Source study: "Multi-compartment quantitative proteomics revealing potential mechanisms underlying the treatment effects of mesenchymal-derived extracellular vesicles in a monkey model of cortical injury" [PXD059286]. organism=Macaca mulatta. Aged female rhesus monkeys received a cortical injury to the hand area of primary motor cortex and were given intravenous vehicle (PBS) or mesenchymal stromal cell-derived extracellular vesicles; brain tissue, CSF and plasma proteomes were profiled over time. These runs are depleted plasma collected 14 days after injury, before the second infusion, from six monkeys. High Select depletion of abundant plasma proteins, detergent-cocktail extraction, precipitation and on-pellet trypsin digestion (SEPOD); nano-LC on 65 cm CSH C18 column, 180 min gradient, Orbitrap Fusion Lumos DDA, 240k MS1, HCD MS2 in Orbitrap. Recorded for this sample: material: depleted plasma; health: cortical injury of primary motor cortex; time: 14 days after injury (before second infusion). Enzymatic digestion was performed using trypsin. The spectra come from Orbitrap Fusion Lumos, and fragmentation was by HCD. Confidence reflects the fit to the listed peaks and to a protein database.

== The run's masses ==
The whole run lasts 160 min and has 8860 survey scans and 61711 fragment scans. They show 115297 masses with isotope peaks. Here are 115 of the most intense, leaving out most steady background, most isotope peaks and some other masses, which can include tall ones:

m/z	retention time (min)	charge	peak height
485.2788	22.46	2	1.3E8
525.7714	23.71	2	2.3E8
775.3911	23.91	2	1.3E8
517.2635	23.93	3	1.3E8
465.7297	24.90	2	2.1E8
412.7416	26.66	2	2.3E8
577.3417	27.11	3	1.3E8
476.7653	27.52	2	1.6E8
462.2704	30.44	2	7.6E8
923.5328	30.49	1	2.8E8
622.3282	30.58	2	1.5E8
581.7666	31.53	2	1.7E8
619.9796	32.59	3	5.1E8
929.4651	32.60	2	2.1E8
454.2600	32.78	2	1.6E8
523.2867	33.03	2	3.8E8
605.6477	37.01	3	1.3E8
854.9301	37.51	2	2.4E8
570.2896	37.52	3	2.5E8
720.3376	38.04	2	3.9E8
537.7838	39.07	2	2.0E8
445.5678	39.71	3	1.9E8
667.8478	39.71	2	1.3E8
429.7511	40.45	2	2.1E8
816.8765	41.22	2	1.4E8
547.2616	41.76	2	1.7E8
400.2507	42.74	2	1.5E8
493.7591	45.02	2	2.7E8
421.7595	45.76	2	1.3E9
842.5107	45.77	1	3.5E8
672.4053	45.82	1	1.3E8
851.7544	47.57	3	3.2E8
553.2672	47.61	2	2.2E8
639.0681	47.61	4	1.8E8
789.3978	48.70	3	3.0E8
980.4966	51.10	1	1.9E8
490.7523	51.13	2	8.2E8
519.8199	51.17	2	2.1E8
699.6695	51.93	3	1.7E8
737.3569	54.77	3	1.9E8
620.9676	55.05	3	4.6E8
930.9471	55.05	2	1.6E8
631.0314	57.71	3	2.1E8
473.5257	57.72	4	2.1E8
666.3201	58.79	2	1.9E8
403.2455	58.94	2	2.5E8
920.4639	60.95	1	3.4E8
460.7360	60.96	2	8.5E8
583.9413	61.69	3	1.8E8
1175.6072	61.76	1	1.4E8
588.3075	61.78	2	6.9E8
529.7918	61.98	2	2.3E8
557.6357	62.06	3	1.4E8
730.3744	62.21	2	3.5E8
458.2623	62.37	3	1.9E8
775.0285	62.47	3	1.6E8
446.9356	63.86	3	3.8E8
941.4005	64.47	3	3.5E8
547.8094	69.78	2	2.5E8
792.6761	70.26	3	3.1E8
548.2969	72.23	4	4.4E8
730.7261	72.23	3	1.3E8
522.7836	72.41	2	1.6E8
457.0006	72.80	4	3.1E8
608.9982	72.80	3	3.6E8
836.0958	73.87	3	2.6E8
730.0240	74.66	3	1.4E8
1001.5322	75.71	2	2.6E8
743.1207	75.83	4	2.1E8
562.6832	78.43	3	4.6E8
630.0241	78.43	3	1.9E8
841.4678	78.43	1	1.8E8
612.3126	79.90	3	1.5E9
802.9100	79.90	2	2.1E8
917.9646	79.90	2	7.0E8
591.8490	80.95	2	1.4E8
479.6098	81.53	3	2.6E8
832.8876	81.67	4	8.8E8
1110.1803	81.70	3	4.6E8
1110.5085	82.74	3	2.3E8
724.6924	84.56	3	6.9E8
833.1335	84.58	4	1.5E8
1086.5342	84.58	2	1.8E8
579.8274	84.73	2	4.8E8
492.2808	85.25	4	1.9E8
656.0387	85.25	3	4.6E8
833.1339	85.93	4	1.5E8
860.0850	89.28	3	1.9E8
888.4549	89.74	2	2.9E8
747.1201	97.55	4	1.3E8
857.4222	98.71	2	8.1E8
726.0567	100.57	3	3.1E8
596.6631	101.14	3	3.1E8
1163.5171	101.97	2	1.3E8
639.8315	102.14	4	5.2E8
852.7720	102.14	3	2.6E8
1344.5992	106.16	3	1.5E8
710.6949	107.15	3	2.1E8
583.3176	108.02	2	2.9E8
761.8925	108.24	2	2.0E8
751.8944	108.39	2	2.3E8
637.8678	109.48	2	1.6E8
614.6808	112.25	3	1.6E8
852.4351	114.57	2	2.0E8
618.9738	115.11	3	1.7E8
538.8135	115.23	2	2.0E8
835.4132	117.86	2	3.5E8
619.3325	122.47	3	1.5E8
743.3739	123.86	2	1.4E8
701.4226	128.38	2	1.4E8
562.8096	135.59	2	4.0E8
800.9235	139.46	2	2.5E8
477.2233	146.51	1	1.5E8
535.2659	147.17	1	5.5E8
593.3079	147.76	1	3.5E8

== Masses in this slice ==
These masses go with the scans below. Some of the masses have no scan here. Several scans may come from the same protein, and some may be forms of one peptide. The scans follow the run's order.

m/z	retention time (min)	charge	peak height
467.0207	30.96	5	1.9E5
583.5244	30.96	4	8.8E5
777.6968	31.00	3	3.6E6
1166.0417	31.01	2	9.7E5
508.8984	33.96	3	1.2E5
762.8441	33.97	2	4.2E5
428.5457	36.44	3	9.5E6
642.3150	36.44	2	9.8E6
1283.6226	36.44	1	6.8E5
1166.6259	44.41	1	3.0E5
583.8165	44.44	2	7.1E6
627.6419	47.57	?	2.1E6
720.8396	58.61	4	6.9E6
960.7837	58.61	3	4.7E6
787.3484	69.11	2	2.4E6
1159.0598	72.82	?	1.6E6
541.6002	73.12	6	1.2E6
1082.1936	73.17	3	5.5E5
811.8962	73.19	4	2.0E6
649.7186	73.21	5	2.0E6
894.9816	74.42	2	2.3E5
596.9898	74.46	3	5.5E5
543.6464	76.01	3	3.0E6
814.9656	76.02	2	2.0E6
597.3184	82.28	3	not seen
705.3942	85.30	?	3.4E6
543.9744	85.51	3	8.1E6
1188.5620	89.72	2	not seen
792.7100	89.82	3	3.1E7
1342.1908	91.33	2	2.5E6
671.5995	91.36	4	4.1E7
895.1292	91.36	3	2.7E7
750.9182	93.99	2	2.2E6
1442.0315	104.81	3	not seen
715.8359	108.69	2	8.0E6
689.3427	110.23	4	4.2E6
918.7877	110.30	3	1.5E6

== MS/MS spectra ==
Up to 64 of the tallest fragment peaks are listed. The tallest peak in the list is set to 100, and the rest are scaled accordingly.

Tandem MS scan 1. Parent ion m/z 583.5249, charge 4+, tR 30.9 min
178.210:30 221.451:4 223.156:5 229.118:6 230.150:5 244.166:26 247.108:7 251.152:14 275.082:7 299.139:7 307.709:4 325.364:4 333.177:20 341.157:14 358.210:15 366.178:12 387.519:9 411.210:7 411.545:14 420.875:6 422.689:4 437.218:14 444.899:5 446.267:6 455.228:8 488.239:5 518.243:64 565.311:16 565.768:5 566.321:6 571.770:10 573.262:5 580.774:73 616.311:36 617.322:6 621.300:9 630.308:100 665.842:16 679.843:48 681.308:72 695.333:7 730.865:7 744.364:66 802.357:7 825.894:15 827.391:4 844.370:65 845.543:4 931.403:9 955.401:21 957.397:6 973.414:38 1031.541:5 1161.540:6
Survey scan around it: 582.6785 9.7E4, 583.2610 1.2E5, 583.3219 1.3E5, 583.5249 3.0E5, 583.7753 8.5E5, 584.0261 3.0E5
Peaks accounted for: 630.308 b10^2 | 580.774 b9^2 | 681.308 y5 | 744.364 b12^2 | 844.370 y6 | 518.243 y4 | 679.843 b11^2 | 973.414 y7 | 244.166 y2 | 955.401 y7-H2O | 358.210 y3 | 825.894 b13^2 | 341.157 y5^2 | 571.770 b9-H2O^2 | 387.519 b9^3 | 621.300 b10-H2O^2 | 275.082 internal C[+57.0215]N | 229.118 internal EV | 230.150 b2 | 488.239 b4 | 422.689 y6^2
Proposed peptide: TKEEYRHSEVVEYYC[+57.0215]NPK, 0.99
Protein: Complement factor H (CFH, H9H3P6)

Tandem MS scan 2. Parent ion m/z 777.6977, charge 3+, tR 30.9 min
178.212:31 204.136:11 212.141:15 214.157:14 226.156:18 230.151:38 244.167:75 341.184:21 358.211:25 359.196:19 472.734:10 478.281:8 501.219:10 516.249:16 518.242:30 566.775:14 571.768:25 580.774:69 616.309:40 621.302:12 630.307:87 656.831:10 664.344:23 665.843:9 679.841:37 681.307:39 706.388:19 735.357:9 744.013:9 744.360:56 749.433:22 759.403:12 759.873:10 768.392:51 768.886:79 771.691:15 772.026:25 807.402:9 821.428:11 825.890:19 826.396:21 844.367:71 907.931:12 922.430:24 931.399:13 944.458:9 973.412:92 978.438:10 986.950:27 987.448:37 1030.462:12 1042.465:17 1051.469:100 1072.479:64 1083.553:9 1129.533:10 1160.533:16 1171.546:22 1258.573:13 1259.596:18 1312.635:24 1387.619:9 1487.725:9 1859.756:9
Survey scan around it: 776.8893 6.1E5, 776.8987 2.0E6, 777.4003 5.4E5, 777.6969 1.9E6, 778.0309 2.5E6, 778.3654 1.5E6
The same neutral mass as scan 1, at another charge and at about the same time. Shared peaks include that scan's b12^2, b13^2, y2, y3, y4, y5, y6 and y7.
Peaks accounted for: 1051.469 y16^2 | 973.412 y7 | 630.307 b10^2 | 244.167 y2 | 844.367 y6 | 580.774 b9^2 | 1072.479 y8 | 744.360 b12^2 | 681.307 y5 | 230.151 b2 | 987.448 b15^2 | 679.841 b11^2 | 518.242 y4 | 986.950 y15^2 | 571.768 b9-H2O^2 | 772.026 parent-NH3^3 | 358.211 y3 | 922.430 y14^2 | 1171.546 y9 | 341.184 b3-H2O | 826.396 b13^2 iso1 | 825.890 b13^2 | 359.196 b3 | 1259.596 b10 | 226.156 y2-H2O | 1042.465 y16-H2O^2 | 516.249 b8^2 | 1160.533 b9 | 771.691 parent-H2O^3 | 212.141 b2-H2O | 621.302 b10-H2O^2 | 978.438 b15-H2O^2 | 501.219 y4-NH3 | 472.734 b7^2 | 944.458 b7 | 1487.725 b12 | 744.013 y17^3 | 807.402 b6 | 735.357 b12-H2O^2 | 1387.619 y11
Proposed peptide: TKEEYRHSEVVEYYC[+57.0215]NPK, 0.99
Protein: Complement factor H (CFH, H9H3P6)

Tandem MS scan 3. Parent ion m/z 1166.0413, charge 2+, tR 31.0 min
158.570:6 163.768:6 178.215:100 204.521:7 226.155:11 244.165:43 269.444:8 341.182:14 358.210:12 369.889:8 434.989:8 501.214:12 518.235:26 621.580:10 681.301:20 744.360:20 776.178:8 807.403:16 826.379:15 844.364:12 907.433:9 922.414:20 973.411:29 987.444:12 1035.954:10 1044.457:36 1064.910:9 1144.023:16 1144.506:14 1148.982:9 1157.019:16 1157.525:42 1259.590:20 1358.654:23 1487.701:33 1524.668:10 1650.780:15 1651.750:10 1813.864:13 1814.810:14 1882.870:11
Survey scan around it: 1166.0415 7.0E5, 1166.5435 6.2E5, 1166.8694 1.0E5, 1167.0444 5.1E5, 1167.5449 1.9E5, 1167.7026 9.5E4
The same neutral mass as scan 1, at another charge and at about the same time. Recurring here: that scan's b12^2, y2, y3, y4, y5, y6 and y7.
Peaks accounted for: 244.165 y2 | 1157.525 parent-NH3^2 | 1044.457 b16^2 | 1487.701 b12 | 973.411 y7 | 518.235 y4 | 1358.654 b11 | 922.414 y14^2 | 681.301 y5 | 744.360 b12^2 | 1259.590 b10 | 807.403 b6 | 1157.019 parent-H2O^2 | 1650.780 b13 | 341.182 b3-H2O | 1813.864 b14 | 501.214 y4-NH3 | 358.210 y3 | 844.364 y6 | 987.444 b15^2 | 226.155 y2-H2O | 1524.668 y12 | 1035.954 b16-NH3^2 | 907.433 b14^2
Proposed peptide: TKEEYRHSEVVEYYC[+57.0215]NPK, 0.99
Protein: Complement factor H (CFH, H9H3P6)

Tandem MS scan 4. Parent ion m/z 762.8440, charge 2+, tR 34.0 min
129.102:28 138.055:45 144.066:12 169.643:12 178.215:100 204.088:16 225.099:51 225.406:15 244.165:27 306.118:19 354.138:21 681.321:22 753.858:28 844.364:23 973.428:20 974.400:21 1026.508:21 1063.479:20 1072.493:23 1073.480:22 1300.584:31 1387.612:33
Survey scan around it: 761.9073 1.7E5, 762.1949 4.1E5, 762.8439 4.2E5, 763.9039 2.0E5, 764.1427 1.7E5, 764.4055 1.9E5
Against scan 3, the neutral mass is about 806.39 Da lighter. Recurring here: that scan's y2 and y6. Shifted by that mass: scan 3's b12 to 681.321 (b6 here).
Peaks accounted for: 225.099 b2 | 1387.612 y11 | 1300.584 y10 | 129.102 y1-H2O | 244.165 y2 | 1072.493 y8 | 844.364 y6 | 681.321 b6 | 354.138 b3
Proposed peptide: HSEVVEYYC[+57.0215]NPK, 0.99
Protein: Complement factor H (CFH, H9H3P6)

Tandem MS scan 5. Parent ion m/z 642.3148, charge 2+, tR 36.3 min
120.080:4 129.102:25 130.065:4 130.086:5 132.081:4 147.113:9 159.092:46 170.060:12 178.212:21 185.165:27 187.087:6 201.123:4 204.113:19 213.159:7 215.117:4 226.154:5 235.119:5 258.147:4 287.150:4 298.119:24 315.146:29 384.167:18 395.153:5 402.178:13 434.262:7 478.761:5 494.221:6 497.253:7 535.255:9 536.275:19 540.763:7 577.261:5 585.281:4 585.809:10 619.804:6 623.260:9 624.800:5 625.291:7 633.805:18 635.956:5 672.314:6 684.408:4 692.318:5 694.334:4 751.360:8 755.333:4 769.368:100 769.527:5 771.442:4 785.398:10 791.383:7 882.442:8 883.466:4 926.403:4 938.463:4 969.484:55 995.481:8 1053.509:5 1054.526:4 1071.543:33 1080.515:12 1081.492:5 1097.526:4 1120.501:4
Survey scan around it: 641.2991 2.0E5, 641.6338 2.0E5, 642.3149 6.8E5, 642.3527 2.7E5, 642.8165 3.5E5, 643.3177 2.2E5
Peaks accounted for: 769.368 y6 | 969.484 y8 | 159.092 imm. W | 315.146 b2 | 129.102 y1-H2O | 298.119 b2-NH3 | 384.167 b3-H2O | 633.805 parent-NH3^2 | 402.178 b3 | 1080.515 y9-NH3 | 147.113 y1 | 535.255 y4 | 623.260 internal PHC[+57.0215]VE | 751.360 y6-H2O | 540.763 y9-NH3^2 | 497.253 b4-H2O | 672.314 y5 | 494.221 internal PHC[+57.0215]V | 130.086 y1-NH3 | 395.153 internal PHC[+57.0215] | 235.119 internal PH | 258.147 y2-H2O | 287.150 a2 | 201.123 internal SI
Proposed peptide: WQSIPHC[+57.0215]VEK, 0.99
Protein: Complement factor H (CFH, H9H3P6)

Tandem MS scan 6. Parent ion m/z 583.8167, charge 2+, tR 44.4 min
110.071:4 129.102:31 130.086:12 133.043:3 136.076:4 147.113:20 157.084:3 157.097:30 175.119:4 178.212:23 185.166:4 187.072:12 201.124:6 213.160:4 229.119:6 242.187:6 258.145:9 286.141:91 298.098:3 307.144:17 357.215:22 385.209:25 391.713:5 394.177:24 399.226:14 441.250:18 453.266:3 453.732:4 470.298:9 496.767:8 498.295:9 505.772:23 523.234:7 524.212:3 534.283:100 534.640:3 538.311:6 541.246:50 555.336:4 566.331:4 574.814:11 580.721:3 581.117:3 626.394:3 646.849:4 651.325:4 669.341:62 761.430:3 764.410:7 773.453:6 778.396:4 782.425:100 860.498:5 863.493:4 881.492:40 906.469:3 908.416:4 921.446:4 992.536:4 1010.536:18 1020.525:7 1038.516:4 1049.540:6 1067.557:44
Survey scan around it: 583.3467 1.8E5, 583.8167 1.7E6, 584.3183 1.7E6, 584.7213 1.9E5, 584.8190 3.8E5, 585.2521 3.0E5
Peaks accounted for: 534.283 y9^2 | 782.425 y6 | 286.141 b3 | 669.341 y5 | 541.246 y4 | 1067.557 y9 | 881.492 y7 | 129.102 a2 | 157.097 b2 | 385.209 b4 | 394.177 y3 | 505.772 y8^2 | 357.215 a4 | 147.113 y1 | 1010.536 y8 | 441.250 y7^2 | 307.144 y2 | 399.226 internal GEVL | 187.072 internal GE | 130.086 y1-NH3 | 574.814 parent-H2O^2 | 258.145 a3 | 470.298 a5 | 498.295 b5 | 496.767 y8-H2O^2 | 523.234 y4-H2O | 1020.525 b9 | 764.410 y6-H2O | 242.187 internal LK | 201.124 internal EV-CO | 773.453 b7 | 229.119 internal EV | 1049.540 y9-H2O | 860.498 b8 | 391.713 y6^2 | 213.160 internal VL | 651.325 y5-H2O | 185.166 internal VL-CO | 992.536 y8-H2O | 133.043 imm. C(cam) | 626.394 b6
Proposed peptide: VGEVLKFSC[+57.0215]K, 0.99
Protein: Complement factor H (CFH, H9H3P6)

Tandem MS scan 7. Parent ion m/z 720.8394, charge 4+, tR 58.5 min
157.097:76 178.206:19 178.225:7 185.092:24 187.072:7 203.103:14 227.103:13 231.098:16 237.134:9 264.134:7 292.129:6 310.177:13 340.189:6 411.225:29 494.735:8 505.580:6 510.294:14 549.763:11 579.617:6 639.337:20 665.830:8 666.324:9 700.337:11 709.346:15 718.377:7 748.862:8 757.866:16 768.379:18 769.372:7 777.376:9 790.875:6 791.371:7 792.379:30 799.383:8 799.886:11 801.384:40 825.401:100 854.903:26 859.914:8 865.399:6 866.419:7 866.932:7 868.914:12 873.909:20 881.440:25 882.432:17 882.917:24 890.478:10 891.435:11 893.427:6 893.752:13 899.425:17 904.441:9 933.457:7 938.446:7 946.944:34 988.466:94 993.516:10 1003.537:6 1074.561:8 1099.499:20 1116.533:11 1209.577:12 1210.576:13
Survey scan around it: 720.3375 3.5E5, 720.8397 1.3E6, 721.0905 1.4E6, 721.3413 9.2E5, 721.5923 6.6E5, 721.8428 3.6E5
Peaks accounted for: 825.401 y7 | 988.466 y8 | 157.097 a2 | 801.384 b16^2 | 946.944 b18^2 | 792.379 b16-H2O^2 | 411.225 y3 | 185.092 b2 | 882.917 b17^2 | 873.909 b17-H2O^2 | 639.337 y5 | 1099.499 y9-NH3 | 768.379 y6 | 899.425 y24^3 | 757.866 b15^2 | 510.294 y4 | 227.103 internal PE | 310.177 y2 | 549.763 y9-H2O^2 | 1116.533 y9 | 1074.561 b11 | 748.862 b15-H2O^2 | 494.735 y8^2 | 264.134 b3-H2O | 187.072 internal GE | 292.129 internal YQ | 505.580 b15^3 | 340.189 internal PEI
Proposed peptide: SPPEISHGVVAHTSDSYQYGEEVTYK, 0.99
Protein: Complement factor H (CFH, H9H3P6)

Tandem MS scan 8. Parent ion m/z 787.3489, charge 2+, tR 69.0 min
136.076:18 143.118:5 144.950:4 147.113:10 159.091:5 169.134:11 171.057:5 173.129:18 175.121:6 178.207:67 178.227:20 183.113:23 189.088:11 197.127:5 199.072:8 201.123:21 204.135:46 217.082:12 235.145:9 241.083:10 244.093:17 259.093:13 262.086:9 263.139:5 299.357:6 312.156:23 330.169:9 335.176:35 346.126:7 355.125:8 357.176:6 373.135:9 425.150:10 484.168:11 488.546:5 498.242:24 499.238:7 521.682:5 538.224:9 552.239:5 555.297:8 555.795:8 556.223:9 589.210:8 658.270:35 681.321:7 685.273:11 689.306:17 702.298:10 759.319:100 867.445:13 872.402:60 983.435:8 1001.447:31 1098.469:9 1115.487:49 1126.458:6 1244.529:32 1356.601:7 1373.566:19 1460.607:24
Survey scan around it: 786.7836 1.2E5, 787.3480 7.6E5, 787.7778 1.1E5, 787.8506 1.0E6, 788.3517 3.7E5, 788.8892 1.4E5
Peaks accounted for: 759.319 y6 | 872.402 y7 | 1115.487 y9 | 204.135 y2 | 335.176 y3 | 658.270 y5 | 1244.529 y10 | 1001.447 y8 | 1460.607 y12 | 498.242 y4 | 183.113 b2-H2O | 312.156 b3-H2O | 201.123 b2 | 1373.566 y11 | 173.129 a2 | 136.076 imm. Y | 244.093 internal EN | 259.093 internal EE | 217.082 internal SE | 685.273 b6-NH3 | 189.088 internal SE-CO | 702.298 b6 | 241.083 internal EE-H2O | 425.150 internal TC[+57.0215]Y | 147.113 y1 | 262.086 internal TC[+57.0215] | 373.135 internal EEN | 556.223 b5-NH3 | 1098.469 y9-NH3 | 330.169 b3 | 983.435 y8-H2O | 355.125 internal EEN-H2O | 199.072 internal SE-H2O | 346.126 internal SEE | 357.176 internal NEI
Proposed peptide: LSEENEITC[+57.0215]YMGK, 0.99
Protein: Complement factor H (CFH, H9H3P6)

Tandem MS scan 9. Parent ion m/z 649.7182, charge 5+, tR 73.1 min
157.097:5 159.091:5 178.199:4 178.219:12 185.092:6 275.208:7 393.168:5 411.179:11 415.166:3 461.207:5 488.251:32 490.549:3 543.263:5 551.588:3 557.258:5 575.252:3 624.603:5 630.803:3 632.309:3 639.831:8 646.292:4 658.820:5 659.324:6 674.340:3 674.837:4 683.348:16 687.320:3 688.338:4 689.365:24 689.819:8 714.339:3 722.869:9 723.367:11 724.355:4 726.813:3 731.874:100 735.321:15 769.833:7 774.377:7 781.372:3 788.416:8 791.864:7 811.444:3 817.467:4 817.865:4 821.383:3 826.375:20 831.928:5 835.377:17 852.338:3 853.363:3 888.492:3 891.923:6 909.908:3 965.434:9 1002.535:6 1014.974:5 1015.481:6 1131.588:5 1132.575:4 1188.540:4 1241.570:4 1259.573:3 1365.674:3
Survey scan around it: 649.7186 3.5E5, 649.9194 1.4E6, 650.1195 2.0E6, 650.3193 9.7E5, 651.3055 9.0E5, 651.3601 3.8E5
Peaks accounted for: 731.874 y13^2 | 488.251 y13^3 | 689.365 y6 | 826.375 b14-H2O^2 | 835.377 b14^2 | 683.348 y12^2 | 735.321 b12^2 | 411.179 b3 | 723.367 y13-NH3^2 | 722.869 y13-H2O^2 | 965.434 b8 | 639.831 y11^2 | 788.416 y14^2 | 791.864 b13^2 | 275.208 y2 | 1002.535 y9 | 185.092 internal PS | 891.923 b15^2 | 393.168 b3-H2O | 157.097 internal PS-CO | 557.258 b14^3 | 831.928 y15^2 | 159.091 imm. W | 1131.588 y10 | 543.263 internal PMGEK | 461.207 internal PSFE | 817.467 y7 | 674.837 y12-NH3^2 | 1365.674 y12 | 674.340 y12-H2O^2 | 490.549 b12^3 | 575.252 internal PSFEN | 888.492 y8 | 415.166 internal PMGE | 726.813 b12-NH3^2
Proposed peptide: WSHPPSC[+57.0215]IKTDC[+57.0215]LSLPSFENAKPMGEKK, 0.99
Protein: Complement factor H (CFH, H9H3P6)

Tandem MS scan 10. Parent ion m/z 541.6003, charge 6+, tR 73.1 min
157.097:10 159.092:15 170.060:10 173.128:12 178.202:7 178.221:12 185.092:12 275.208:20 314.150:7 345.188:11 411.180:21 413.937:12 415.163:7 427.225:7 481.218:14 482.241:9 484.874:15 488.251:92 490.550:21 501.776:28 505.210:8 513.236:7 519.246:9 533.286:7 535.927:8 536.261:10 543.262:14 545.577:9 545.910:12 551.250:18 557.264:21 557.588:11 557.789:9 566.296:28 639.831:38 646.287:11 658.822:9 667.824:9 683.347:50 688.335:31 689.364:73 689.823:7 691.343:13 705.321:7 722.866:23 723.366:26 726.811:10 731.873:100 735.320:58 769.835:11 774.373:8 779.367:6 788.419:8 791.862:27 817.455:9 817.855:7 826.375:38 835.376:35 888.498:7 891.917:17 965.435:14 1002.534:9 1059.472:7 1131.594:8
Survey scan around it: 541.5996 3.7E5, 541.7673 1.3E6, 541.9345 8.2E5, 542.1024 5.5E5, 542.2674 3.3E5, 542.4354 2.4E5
The same neutral mass as scan 9, in a different charge state and at about the same time. Shared peaks include scan 9's y8, y9, y10, y11^2, y12^2, y13^2, y13^3 and y14^2.
Peaks accounted for: 731.873 y13^2 | 488.251 y13^3 | 689.364 y6 | 735.320 b12^2 | 683.347 y12^2 | 826.375 b14-H2O^2 | 639.831 y11^2 | 835.376 b14^2 | 566.296 y10^2 | 501.776 y9^2 | 791.862 b13^2 | 723.366 y13-NH3^2 | 722.866 y13-H2O^2 | 411.180 b3 | 490.550 b12^3 | 275.208 y2 | 891.917 b15^2 | 159.092 imm. W | 543.262 internal PMGEK | 965.435 b8 | 185.092 internal PS | 345.188 y6^2 | 646.287 internal PSFENA | 726.811 b12-NH3^2 | 157.097 internal PS-CO | 817.455 y7 | 557.789 y10-NH3^2 | 1002.534 y9 | 505.210 internal KTDC[+57.0215] | 788.419 y14^2 | 1131.594 y10 | 888.498 y8 | 415.163 internal PMGE
Proposed peptide: WSHPPSC[+57.0215]IKTDC[+57.0215]LSLPSFENAKPMGEKK, 0.99
Protein: Complement factor H (CFH, H9H3P6)

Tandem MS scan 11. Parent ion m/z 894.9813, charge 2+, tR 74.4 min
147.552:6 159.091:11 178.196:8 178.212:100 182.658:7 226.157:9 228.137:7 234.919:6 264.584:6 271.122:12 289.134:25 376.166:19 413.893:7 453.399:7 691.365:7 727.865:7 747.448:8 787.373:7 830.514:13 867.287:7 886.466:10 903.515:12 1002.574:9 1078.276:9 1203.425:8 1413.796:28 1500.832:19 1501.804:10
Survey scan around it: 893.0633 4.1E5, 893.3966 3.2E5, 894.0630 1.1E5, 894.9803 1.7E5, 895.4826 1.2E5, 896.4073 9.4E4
Peaks accounted for: 1413.796 y13 | 289.134 b2 | 376.166 b3 | 1500.832 y14 | 271.122 b2-H2O | 903.515 y8 | 886.466 parent-NH3^2 | 691.365 y6 | 787.373 b7
Proposed peptide: C[+57.0215]KSPNSIVIVENLTSK, 0.90
Protein: Complement factor H (CFH, H9H3P6)

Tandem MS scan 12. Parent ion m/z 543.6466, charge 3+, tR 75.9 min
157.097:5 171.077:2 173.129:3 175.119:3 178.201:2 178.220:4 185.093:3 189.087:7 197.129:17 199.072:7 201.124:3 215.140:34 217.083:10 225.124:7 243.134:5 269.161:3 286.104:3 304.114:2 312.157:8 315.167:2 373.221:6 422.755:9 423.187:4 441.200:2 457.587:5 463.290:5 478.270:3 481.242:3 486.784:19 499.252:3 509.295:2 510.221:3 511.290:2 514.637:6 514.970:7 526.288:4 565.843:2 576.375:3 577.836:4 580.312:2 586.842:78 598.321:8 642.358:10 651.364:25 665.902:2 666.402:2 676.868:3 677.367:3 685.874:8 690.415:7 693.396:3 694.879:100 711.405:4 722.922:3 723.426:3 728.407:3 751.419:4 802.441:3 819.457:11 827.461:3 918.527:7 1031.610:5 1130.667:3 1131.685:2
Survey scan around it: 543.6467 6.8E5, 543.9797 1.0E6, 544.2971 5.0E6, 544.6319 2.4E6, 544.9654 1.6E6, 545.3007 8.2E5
Peaks accounted for: 819.457 y7 | 598.321 b6 | 918.527 y8 | 514.970 y14^3 iso1 | 690.415 y6 | 514.637 y14^3 | 157.097 a2 | 463.290 y4 | 1031.610 y9 | 711.405 b7 | 499.252 b5 | 723.426 y13^2 iso1 | 722.922 y13^2 | 185.093 b2 | 576.375 y5 | 693.396 b7-H2O | 481.242 b5-H2O | 580.312 b6-H2O | 666.402 y12^2 iso1 | 665.902 y12^2 | 565.843 y10^2
Proposed peptide: SPNSIVIVENLTSKK, 0.99
Protein: Complement factor H (CFH, H9H3P6)

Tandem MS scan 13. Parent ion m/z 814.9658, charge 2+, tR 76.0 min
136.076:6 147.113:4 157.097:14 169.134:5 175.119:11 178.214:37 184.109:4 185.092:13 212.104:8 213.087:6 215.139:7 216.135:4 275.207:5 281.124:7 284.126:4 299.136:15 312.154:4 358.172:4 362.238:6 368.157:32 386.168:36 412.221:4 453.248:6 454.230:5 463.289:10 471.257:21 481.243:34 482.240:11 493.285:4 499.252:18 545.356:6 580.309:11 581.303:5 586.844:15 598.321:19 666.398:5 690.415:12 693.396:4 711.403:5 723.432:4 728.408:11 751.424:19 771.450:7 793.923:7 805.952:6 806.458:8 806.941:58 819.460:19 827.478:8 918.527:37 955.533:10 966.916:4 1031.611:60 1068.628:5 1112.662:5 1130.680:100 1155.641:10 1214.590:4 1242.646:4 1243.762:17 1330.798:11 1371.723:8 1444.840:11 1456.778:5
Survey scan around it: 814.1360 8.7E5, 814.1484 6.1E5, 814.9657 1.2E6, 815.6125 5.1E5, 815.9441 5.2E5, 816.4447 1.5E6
The same neutral mass as scan 12, in a different charge state and at about the same time. Recurring here: that scan's b5, b6, b7, y4, y6, y7, y8 and y9.
Peaks accounted for: 1130.680 y10 | 1031.611 y9 | 918.527 y8 | 386.168 b4 | 481.243 b5-H2O | 368.157 b4-H2O | 471.257 a5 | 819.460 y7 | 598.321 b6 | 499.252 b5 | 1243.762 y11 | 299.136 b3 | 157.097 a2 | 185.092 b2 | 690.415 y6 | 1330.798 y12 | 580.309 b6-H2O | 1444.840 y13 | 463.289 y4 | 212.104 internal PN | 806.458 parent-NH3^2 | 771.450 y14^2 | 281.124 b3-H2O | 215.139 internal LT | 362.238 y3 | 711.403 b7 | 1112.662 y10-H2O | 275.207 y2 | 216.135 internal SK | 412.221 internal PNSI | 184.109 internal PN-CO | 358.172 a4 | 147.113 y1 | 693.396 b7-H2O
Proposed peptide: SPNSIVIVENLTSKK, 0.99
Protein: Complement factor H (CFH, H9H3P6)

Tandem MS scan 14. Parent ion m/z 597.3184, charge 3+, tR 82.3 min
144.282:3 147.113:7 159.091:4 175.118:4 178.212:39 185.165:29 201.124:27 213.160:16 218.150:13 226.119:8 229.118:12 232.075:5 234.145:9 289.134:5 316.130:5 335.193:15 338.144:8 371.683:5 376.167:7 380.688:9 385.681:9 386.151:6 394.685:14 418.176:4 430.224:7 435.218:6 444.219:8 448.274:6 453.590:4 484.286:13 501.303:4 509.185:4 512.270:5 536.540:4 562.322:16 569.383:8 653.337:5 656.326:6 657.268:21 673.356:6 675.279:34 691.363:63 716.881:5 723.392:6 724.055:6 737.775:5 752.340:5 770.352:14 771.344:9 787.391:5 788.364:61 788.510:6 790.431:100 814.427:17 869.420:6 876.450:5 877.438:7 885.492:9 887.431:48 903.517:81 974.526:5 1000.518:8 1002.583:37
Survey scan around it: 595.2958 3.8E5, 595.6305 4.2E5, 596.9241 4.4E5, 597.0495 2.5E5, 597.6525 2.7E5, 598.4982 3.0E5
Compared with scan 11, the neutral mass is about 0.99 Da heavier. The peaks in common include that scan's b2, b3, y6 and y8. Shifted by that mass: scan 11's b7 to 788.364.
Peaks accounted for: 790.431 y7 | 903.517 y8 | 691.363 y6 | 788.364 b7 | 887.431 b8 | 1002.583 y9 | 675.279 b6 | 185.165 internal IV-CO | 201.124 internal SI | 657.268 b6-H2O | 213.160 internal IV | 562.322 y5 | 335.193 y3 | 394.685 b7^2 | 770.352 b7-H2O | 229.118 internal VE | 385.681 b7-H2O^2 | 234.145 y2 | 1000.518 b9 | 338.144 b6^2 | 444.219 b8^2 | 147.113 y1 | 376.167 b3 | 869.420 b8-H2O | 448.274 y4 | 673.356 y6-H2O | 435.218 b8-H2O^2 | 512.270 internal PN[+0.9840]SIV | 289.134 b2
Proposed peptide: C[+57.0215]KSPN[+0.9840]SIVIVENLTSK, 0.95
Protein: Complement factor H (CFH, H9H3P6)

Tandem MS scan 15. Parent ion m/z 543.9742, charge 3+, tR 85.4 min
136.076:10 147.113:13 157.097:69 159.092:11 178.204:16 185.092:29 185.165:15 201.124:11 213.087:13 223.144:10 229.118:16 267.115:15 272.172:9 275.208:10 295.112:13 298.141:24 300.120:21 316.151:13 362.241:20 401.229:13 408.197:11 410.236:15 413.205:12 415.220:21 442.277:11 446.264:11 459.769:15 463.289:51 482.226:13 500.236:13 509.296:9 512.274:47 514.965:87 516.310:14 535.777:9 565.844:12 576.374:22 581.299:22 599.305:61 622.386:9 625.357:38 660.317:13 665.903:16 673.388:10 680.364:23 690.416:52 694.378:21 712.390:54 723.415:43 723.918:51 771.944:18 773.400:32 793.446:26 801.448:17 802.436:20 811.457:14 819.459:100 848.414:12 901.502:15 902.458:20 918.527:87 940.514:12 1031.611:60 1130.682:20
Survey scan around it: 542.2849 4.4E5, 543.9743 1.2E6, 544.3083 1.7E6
Against scan 12, the neutral mass is about 0.98 Da heavier. Shared peaks include scan 12's y4, y5, y6, y7, y8, y9, y10^2 and y12^2. Shifted by that mass, divided by the ion's charge: that scan's b5 to 500.236, b6 to 599.305, b7 to 712.390, y13^2 to 723.415, y14^3 to 514.965.
Peaks accounted for: 819.459 y7 | 918.527 y8 | 514.965 y14^3 | 157.097 a2 | 599.305 b6 | 1031.611 y9 | 712.390 b7 | 690.416 y6 | 723.918 y13^2 iso1 | 463.289 y4 | 512.274 internal PN[+0.9840]SIV | 723.415 y13^2 | 625.357 internal PN[+0.9840]SIVI | 185.092 b2 | 793.446 b8-H2O | 298.141 internal N[+0.9840]SI-H2O | 576.374 y5 | 581.299 b6-H2O | 300.120 b3 | 415.220 internal N[+0.9840]SIV | 694.378 b7-H2O | 1130.682 y10 | 362.241 y3 | 802.436 y7-NH3 | 771.944 y14^2 | 801.448 y7-H2O | 665.903 y12^2 | 229.118 internal VE | 410.236 y7^2 | 459.769 y8^2 | 901.502 y8-NH3 | 516.310 y9^2 | 811.457 b8 | 500.236 b5 | 213.087 internal PN[+0.9840] | 316.151 internal N[+0.9840]SI | 147.113 y1 | 401.229 y7-H2O^2 | 482.226 b5-H2O | 565.844 y10^2 | 413.205 internal PN[+0.9840]SI | 201.124 internal SI | 446.264 y4-NH3 | 275.208 y2 | 223.144 y4-H2O^2 | 673.388 y6-NH3 | 622.386 y11^2
Proposed peptide: SPN[+0.9840]SIVIVENLTSKK, 0.99
Protein: Complement factor H (CFH, H9H3P6)

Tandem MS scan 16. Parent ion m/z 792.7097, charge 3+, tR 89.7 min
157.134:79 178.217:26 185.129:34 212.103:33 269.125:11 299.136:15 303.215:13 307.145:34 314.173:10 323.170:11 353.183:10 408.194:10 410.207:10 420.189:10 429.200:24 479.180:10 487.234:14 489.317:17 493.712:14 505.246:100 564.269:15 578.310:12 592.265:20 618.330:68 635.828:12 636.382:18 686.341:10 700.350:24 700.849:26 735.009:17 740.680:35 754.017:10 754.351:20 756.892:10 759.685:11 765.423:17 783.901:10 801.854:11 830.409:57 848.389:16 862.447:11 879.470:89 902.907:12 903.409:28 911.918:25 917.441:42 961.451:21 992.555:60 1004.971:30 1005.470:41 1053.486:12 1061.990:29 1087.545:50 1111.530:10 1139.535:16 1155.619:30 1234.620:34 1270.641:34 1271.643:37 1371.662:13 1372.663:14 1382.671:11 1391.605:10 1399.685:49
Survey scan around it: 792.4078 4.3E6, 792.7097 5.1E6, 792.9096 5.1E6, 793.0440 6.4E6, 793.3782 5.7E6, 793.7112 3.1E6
Peaks accounted for: 505.246 y4 | 618.330 y5 | 830.409 y7 | 1087.545 y10 | 917.441 y8 | 1005.470 y17^2 iso1 | 740.680 y19^3 | 1234.620 y11 | 307.145 y2 | 1004.971 y17^2 | 1061.990 y18^2 | 903.409 y15-NH3^2 | 911.918 y15^2 | 961.451 y16^2 | 299.136 internal PNS | 1372.663 y12 iso1 | 487.234 y4-H2O | 1371.662 y12 | 902.907 y15-H2O^2 | 1053.486 y18-NH3^2 | 269.125 internal GPN | 759.685 y20^3 | 408.194 y3 | 686.341 y12^2
Proposed peptide: VGPNSVQC[+57.0215]YHFGLSPDLPTC[+57.0215]K, 0.99
Protein: Complement factor H (CFH, H9H3P6)
Probably mixed in: AIEDYINEFSVRK (2+), giving 185.129 b2 | 303.215 y2 | 314.173 b3 | 429.200 b4 | 489.317 y4 | 592.265 b5 | 636.382 y5 | 765.423 y6 | 879.470 y7 | 992.555 y8 | 1155.619 y9 | 1270.641 y10 | 1399.685 y11

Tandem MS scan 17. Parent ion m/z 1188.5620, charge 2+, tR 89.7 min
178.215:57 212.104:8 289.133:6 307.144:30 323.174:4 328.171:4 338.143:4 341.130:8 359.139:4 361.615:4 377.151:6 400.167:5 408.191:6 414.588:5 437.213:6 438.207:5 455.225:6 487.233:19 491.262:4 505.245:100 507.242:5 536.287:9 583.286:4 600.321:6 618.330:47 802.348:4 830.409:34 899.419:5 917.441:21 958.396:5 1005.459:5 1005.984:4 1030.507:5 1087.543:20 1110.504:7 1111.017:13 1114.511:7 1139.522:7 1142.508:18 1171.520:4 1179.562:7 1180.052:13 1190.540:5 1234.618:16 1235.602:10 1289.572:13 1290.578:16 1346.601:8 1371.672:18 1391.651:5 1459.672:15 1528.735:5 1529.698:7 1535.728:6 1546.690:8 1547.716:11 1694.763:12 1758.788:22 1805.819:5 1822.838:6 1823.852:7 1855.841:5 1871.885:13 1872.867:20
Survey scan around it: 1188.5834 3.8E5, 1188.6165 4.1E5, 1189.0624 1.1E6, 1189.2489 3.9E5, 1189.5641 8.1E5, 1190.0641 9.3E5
Same neutral mass as scan 16, at another charge and at about the same time. The peaks in common include that scan's y3, y4, y5, y7, y8, y10, y11 and y12.
Peaks accounted for: 505.245 y4 | 618.330 y5 | 830.409 y7 | 307.144 y2 | 1758.788 b16 | 917.441 y8 | 1087.543 y10 | 487.233 y4-H2O | 1371.672 y12 | 1142.508 b10 | 1234.618 y11 | 1290.578 b11 iso1 | 1459.672 b13 | 1289.572 b11 | 1180.052 parent-NH3^2 | 1871.885 b17 | 1694.763 y14 | 536.287 b6-H2O | 1346.601 b12 | 1546.690 b14 | 212.104 internal PN | 341.130 internal PTC[+57.0215]-H2O | 1114.511 a10 | 1823.852 y15 iso1 | 1110.504 y19^2 | 1179.562 parent-H2O^2 | 1529.698 b14-NH3 | 455.225 b5 | 408.191 y3 | 600.321 y5-H2O | 289.133 y2-H2O | 437.213 b5-H2O | 1822.838 y15 | 1030.507 y9 | 899.419 y8-H2O | 1805.819 y15-NH3 | 1005.459 b9 | 359.139 internal PTC[+57.0215]
Proposed peptide: VGPNSVQC[+57.0215]YHFGLSPDLPTC[+57.0215]K, 0.99
Protein: Complement factor H (CFH, H9H3P6)

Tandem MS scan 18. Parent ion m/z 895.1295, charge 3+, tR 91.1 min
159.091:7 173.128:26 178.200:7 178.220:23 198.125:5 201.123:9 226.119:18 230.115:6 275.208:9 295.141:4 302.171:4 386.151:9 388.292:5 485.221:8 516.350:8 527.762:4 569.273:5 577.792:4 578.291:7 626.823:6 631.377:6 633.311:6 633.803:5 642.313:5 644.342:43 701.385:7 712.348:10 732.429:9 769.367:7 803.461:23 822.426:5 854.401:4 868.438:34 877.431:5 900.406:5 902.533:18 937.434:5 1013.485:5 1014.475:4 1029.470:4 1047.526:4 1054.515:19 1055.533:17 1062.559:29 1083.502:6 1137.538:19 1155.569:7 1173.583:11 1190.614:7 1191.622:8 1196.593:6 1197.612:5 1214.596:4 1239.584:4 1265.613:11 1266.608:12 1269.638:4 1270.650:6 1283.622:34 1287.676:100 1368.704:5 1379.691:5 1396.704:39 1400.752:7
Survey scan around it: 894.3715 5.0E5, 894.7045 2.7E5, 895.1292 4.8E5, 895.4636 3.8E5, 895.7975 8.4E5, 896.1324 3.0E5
Peaks accounted for: 1287.676 y11 | 644.342 y11^2 | 1396.704 b12 | 868.438 b8 | 1283.622 b11 | 1062.559 y9 | 173.128 a2 | 803.461 y7 | 1137.538 b10-H2O | 1054.515 b9 | 226.119 internal PQ | 902.533 y8 | 1266.608 b11-NH3 | 1265.613 b11-H2O | 1173.583 y10-NH3 | 712.348 b6 | 275.208 y2 | 732.429 y6 | 201.123 b2 | 386.151 internal PQC[+57.0215] | 1191.622 y20^2 | 516.350 y4 | 485.221 internal PQC[+57.0215]V | 1190.614 y10 | 1155.569 b10 | 578.291 b10^2 | 769.367 b7 | 1400.752 y12 | 159.091 imm. W | 230.115 internal TQ | 631.377 y5 | 633.311 b11-H2O^2 | 1270.650 y11-NH3 | 1368.704 a12 | 633.803 b11-NH3^2 | 569.273 b10-H2O^2 | 198.125 internal PQ-CO | 388.292 y3 | 1379.691 b12-NH3 | 642.313 b11^2 | 302.171 b3 | 527.762 b9^2
Proposed peptide: SITC[+57.0215]IHGVWTQLPQC[+57.0215]VATDQLKK, 0.99
Protein: Complement factor H (CFH, H9H3P6)

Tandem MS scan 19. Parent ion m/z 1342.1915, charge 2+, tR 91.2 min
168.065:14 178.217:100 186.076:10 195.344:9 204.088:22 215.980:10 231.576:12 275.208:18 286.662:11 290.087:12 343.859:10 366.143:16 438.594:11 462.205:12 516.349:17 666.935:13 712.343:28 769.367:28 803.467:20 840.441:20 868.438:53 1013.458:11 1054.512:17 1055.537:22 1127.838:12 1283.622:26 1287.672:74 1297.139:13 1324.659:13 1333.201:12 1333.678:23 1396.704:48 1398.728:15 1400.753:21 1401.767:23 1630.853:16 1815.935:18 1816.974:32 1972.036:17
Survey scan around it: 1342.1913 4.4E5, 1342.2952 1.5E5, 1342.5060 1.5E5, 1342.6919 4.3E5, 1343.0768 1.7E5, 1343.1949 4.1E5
The same neutral mass as scan 18, in a different charge state and at about the same time. Shared peaks include that scan's b9, b11, b12, y2, y4, y7, y11 and y12.
Peaks accounted for: 1287.672 y11 | 868.438 b8 | 1396.704 b12 | 712.343 b6 | 769.367 b7 | 1283.622 b11 | 1401.767 y12 iso1 | 1333.678 parent-NH3^2 | 1400.753 y12 | 803.467 y7 | 840.441 a8 | 275.208 y2 | 1815.935 y15 | 1054.512 b9 | 516.349 y4 | 1972.036 y17 | 1333.201 parent-H2O^2 | 462.205 b4
Proposed peptide: SITC[+57.0215]IHGVWTQLPQC[+57.0215]VATDQLKK, 0.90
Protein: Complement factor H (CFH, H9H3P6)

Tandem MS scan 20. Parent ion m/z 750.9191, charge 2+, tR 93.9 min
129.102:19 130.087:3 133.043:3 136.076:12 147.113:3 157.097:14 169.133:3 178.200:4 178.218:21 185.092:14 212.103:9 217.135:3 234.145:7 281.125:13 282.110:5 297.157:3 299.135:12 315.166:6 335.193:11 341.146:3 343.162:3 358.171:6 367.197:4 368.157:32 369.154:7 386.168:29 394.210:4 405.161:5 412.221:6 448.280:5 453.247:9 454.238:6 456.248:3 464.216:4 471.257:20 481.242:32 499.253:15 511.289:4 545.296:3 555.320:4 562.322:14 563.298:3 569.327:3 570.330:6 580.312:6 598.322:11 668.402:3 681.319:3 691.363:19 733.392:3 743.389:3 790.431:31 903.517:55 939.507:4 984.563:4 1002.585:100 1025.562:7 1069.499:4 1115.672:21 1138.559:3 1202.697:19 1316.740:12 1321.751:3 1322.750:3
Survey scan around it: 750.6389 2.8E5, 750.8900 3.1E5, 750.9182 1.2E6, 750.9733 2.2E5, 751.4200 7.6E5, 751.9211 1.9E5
Relative to scan 13, the neutral mass is about 128.09 Da lighter. Recurring here: that scan's b2, b3, b4, b5, b6 and y1. Shifted by that mass: scan 13's y3 to 234.145 (y2 here), y4 to 335.193 (y3 here), y6 to 562.322 (y5 here), y7 to 691.363 (y6 here), y8 to 790.431 (y7 here).
Peaks accounted for: 1002.585 y9 | 903.517 y8 | 368.157 b4-H2O | 481.242 b5-H2O | 790.431 y7 | 386.168 b4 | 1115.672 y10 | 471.257 a5 | 1202.697 y11 | 129.102 y1-H2O | 691.363 y6 | 499.253 b5 | 157.097 a2 | 562.322 y5 | 185.092 b2 | 281.125 b3-H2O | 1316.740 y12 | 299.135 b3 | 598.322 b6 | 335.193 y3 | 212.103 internal PN | 234.145 y2 | 570.330 a6 | 412.221 internal PNSI | 580.312 b6-H2O | 358.171 a4 | 315.166 internal NSI | 448.280 y4 | 282.110 b3-NH3 | 511.289 internal PNSIV | 939.507 b9 | 147.113 y1 | 343.162 internal VEN | 130.087 y1-NH3 | 297.157 internal NSI-H2O | 545.296 y5-NH3 | 456.248 internal IVEN
Proposed peptide: SPNSIVIVENLTSK, 0.99
Protein: Complement factor H (CFH, H9H3P6)

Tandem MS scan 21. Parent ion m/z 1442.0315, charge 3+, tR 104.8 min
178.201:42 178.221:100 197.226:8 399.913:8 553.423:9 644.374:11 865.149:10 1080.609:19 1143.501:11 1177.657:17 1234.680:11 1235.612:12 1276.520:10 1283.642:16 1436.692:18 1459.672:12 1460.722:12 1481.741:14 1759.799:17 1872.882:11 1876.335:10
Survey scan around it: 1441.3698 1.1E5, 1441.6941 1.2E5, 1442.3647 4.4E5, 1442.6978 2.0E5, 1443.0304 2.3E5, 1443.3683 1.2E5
Peaks accounted for: 1080.609 y10 | 1177.657 y11 | 1481.741 y14 | 1459.672 b13 | 1234.680 y12 | 644.374 y6
Proposed peptide: VGPNSVQC[+57.0215]YHFGLSPDLPTC[+57.0215]KEQVQSC[+57.0215]GPPPELLNGNVK picked at isotope +1, 0.60
Protein: Complement factor H (CFH, H9H3P6), if the peptide is right

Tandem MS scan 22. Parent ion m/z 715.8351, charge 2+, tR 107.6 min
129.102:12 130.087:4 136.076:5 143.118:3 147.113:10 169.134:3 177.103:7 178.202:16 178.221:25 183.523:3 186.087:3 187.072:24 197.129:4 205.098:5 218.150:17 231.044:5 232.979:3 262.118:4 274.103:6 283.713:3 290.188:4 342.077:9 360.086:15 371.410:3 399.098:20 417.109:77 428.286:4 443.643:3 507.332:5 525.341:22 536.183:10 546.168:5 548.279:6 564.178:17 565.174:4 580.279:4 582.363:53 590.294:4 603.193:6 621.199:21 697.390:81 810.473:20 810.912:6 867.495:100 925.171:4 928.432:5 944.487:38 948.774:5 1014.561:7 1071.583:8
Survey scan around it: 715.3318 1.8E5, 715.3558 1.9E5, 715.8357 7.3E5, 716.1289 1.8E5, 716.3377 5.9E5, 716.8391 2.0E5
Peaks accounted for: 867.495 y9 | 697.390 y7 | 417.109 b4 | 582.363 y6 | 187.072 internal EG | 525.341 y5 | 621.199 b6 | 810.473 y8 | 399.098 b4-H2O | 564.178 b5 | 218.150 y2 | 360.086 b3 | 129.102 y1-H2O | 536.183 a5 | 147.113 y1 | 342.077 b3-H2O | 1071.583 y11 | 177.103 internal GF-CO | 1014.561 y10 | 603.193 b6-H2O | 274.103 internal SEG | 205.098 internal GF | 231.044 b2 | 546.168 b5-H2O | 262.118 internal GFG | 428.286 y4 | 130.087 y1-NH3
Proposed peptide: C[+39.9949]SEGFGIDGPPIAK, 0.75
Protein: Complement factor H (CFH, H9H3P6), if the peptide is right

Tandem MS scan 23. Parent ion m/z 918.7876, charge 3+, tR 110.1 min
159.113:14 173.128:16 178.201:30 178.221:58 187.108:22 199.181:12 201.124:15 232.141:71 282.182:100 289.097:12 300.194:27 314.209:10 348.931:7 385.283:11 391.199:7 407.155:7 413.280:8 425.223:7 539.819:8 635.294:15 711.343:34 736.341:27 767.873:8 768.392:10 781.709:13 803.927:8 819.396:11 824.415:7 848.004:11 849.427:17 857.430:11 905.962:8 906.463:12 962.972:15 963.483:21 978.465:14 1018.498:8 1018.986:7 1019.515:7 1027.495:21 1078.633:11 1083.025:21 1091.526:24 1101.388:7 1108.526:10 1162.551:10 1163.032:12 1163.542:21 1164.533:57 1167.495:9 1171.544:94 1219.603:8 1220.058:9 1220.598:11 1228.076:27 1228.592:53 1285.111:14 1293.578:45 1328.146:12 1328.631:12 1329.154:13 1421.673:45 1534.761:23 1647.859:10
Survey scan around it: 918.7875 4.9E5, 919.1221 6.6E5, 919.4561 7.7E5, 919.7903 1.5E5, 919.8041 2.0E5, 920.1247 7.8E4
Peaks accounted for: 282.182 b3-H2O | 1171.544 y19^2 | 232.141 y2 | 1164.533 y10 | 1421.673 y12 | 1293.578 y11 | 711.343 y12^2 | 1228.076 y20^2 | 300.194 b3 | 736.341 y6 | 1091.526 y18^2 | 1534.761 y13 | 187.108 b2 | 1083.025 y18-NH3^2 | 1163.542 y19-NH3^2 iso1 | 1027.495 y17^2 | 849.427 y7 | 173.128 internal SL-CO | 635.294 y5 | 201.124 internal SL | 962.972 y16^2 | 159.113 a2 | 978.465 y8 | 1328.146 y22^2 | 289.097 internal C[+57.0215]Q | 1163.032 y19-NH3^2 | 906.463 y15^2 iso1 | 1220.598 b10 | 385.283 a4 | 1647.859 b14 | 1162.551 y19-H2O^2 | 314.209 internal SLL | 767.873 y13^2 | 905.962 y15^2 | 1018.498 y17-H2O^2 | 413.280 b4 | 1018.986 y17-NH3^2 | 824.415 b14^2 | 425.223 y7^2 | 391.199 internal NYL | 407.155 internal ENY
Proposed peptide: VSLLC[+57.0215]QENYLIKEGEEITC[+57.0215]KDGR, 0.99
Protein: Complement factor H (CFH, H9H3P6)

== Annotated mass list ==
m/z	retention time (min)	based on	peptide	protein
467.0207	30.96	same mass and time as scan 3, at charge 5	TKEEYRHSEVVEYYC[+57.0215]NPK	CFH
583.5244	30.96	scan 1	TKEEYRHSEVVEYYC[+57.0215]NPK	CFH
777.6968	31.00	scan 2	TKEEYRHSEVVEYYC[+57.0215]NPK	CFH
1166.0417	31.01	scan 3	TKEEYRHSEVVEYYC[+57.0215]NPK	CFH
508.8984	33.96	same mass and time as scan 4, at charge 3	HSEVVEYYC[+57.0215]NPK	CFH
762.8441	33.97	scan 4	HSEVVEYYC[+57.0215]NPK	CFH
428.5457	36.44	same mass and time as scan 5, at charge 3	WQSIPHC[+57.0215]VEK	CFH
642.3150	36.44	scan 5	WQSIPHC[+57.0215]VEK	CFH
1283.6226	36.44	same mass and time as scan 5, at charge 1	WQSIPHC[+57.0215]VEK	CFH
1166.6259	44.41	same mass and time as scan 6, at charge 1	VGEVLKFSC[+57.0215]K	CFH
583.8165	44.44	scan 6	VGEVLKFSC[+57.0215]K	CFH
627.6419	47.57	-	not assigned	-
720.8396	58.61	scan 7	SPPEISHGVVAHTSDSYQYGEEVTYK	CFH
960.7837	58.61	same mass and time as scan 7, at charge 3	SPPEISHGVVAHTSDSYQYGEEVTYK	CFH
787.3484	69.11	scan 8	LSEENEITC[+57.0215]YMGK	CFH
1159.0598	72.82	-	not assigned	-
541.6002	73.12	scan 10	WSHPPSC[+57.0215]IKTDC[+57.0215]LSLPSFENAKPMGEKK	CFH
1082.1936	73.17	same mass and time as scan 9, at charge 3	WSHPPSC[+57.0215]IKTDC[+57.0215]LSLPSFENAKPMGEKK	CFH
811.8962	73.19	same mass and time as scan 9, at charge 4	WSHPPSC[+57.0215]IKTDC[+57.0215]LSLPSFENAKPMGEKK	CFH
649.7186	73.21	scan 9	WSHPPSC[+57.0215]IKTDC[+57.0215]LSLPSFENAKPMGEKK	CFH
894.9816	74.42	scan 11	C[+57.0215]KSPNSIVIVENLTSK	CFH
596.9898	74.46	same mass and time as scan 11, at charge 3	C[+57.0215]KSPNSIVIVENLTSK	CFH
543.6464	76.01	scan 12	SPNSIVIVENLTSKK	CFH
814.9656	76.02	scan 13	SPNSIVIVENLTSKK	CFH
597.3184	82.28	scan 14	C[+57.0215]KSPN[+0.9840]SIVIVENLTSK	CFH
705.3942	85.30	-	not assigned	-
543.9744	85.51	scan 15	SPN[+0.9840]SIVIVENLTSKK	CFH
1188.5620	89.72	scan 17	VGPNSVQC[+57.0215]YHFGLSPDLPTC[+57.0215]K	CFH
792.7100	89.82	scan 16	VGPNSVQC[+57.0215]YHFGLSPDLPTC[+57.0215]K	CFH
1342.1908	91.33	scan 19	SITC[+57.0215]IHGVWTQLPQC[+57.0215]VATDQLKK	CFH
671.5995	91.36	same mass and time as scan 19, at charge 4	SITC[+57.0215]IHGVWTQLPQC[+57.0215]VATDQLKK	CFH
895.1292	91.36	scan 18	SITC[+57.0215]IHGVWTQLPQC[+57.0215]VATDQLKK	CFH
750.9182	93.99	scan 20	SPNSIVIVENLTSK	CFH
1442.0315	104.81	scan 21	VGPNSVQC[+57.0215]YHFGLSPDLPTC[+57.0215]KEQVQSC[+57.0215]GPPPELLNGNVK picked at isotope +1 (uncertain)	CFH, if the peptide is right
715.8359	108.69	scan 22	C[+39.9949]SEGFGIDGPPIAK (uncertain)	CFH, if the peptide is right
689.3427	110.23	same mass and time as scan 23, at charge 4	VSLLC[+57.0215]QENYLIKEGEEITC[+57.0215]KDGR	CFH
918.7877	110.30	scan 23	VSLLC[+57.0215]QENYLIKEGEEITC[+57.0215]KDGR	CFH

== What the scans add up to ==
- Scans 1, 2, 3, 4, 5, 6, 7, 8, 9, 10, 11, 12, 13, 14, 15, 16, 17, 18, 19, 20 and 23: 13 peptides of Complement factor H (CFH, H9H3P6). These scans cover residues 589-598, 604-624, 645-662, 730-769, 835-867, 907-919, 933-958 and 978-1005 of its 1235 residues. Scans 21 and 22 may belong here too.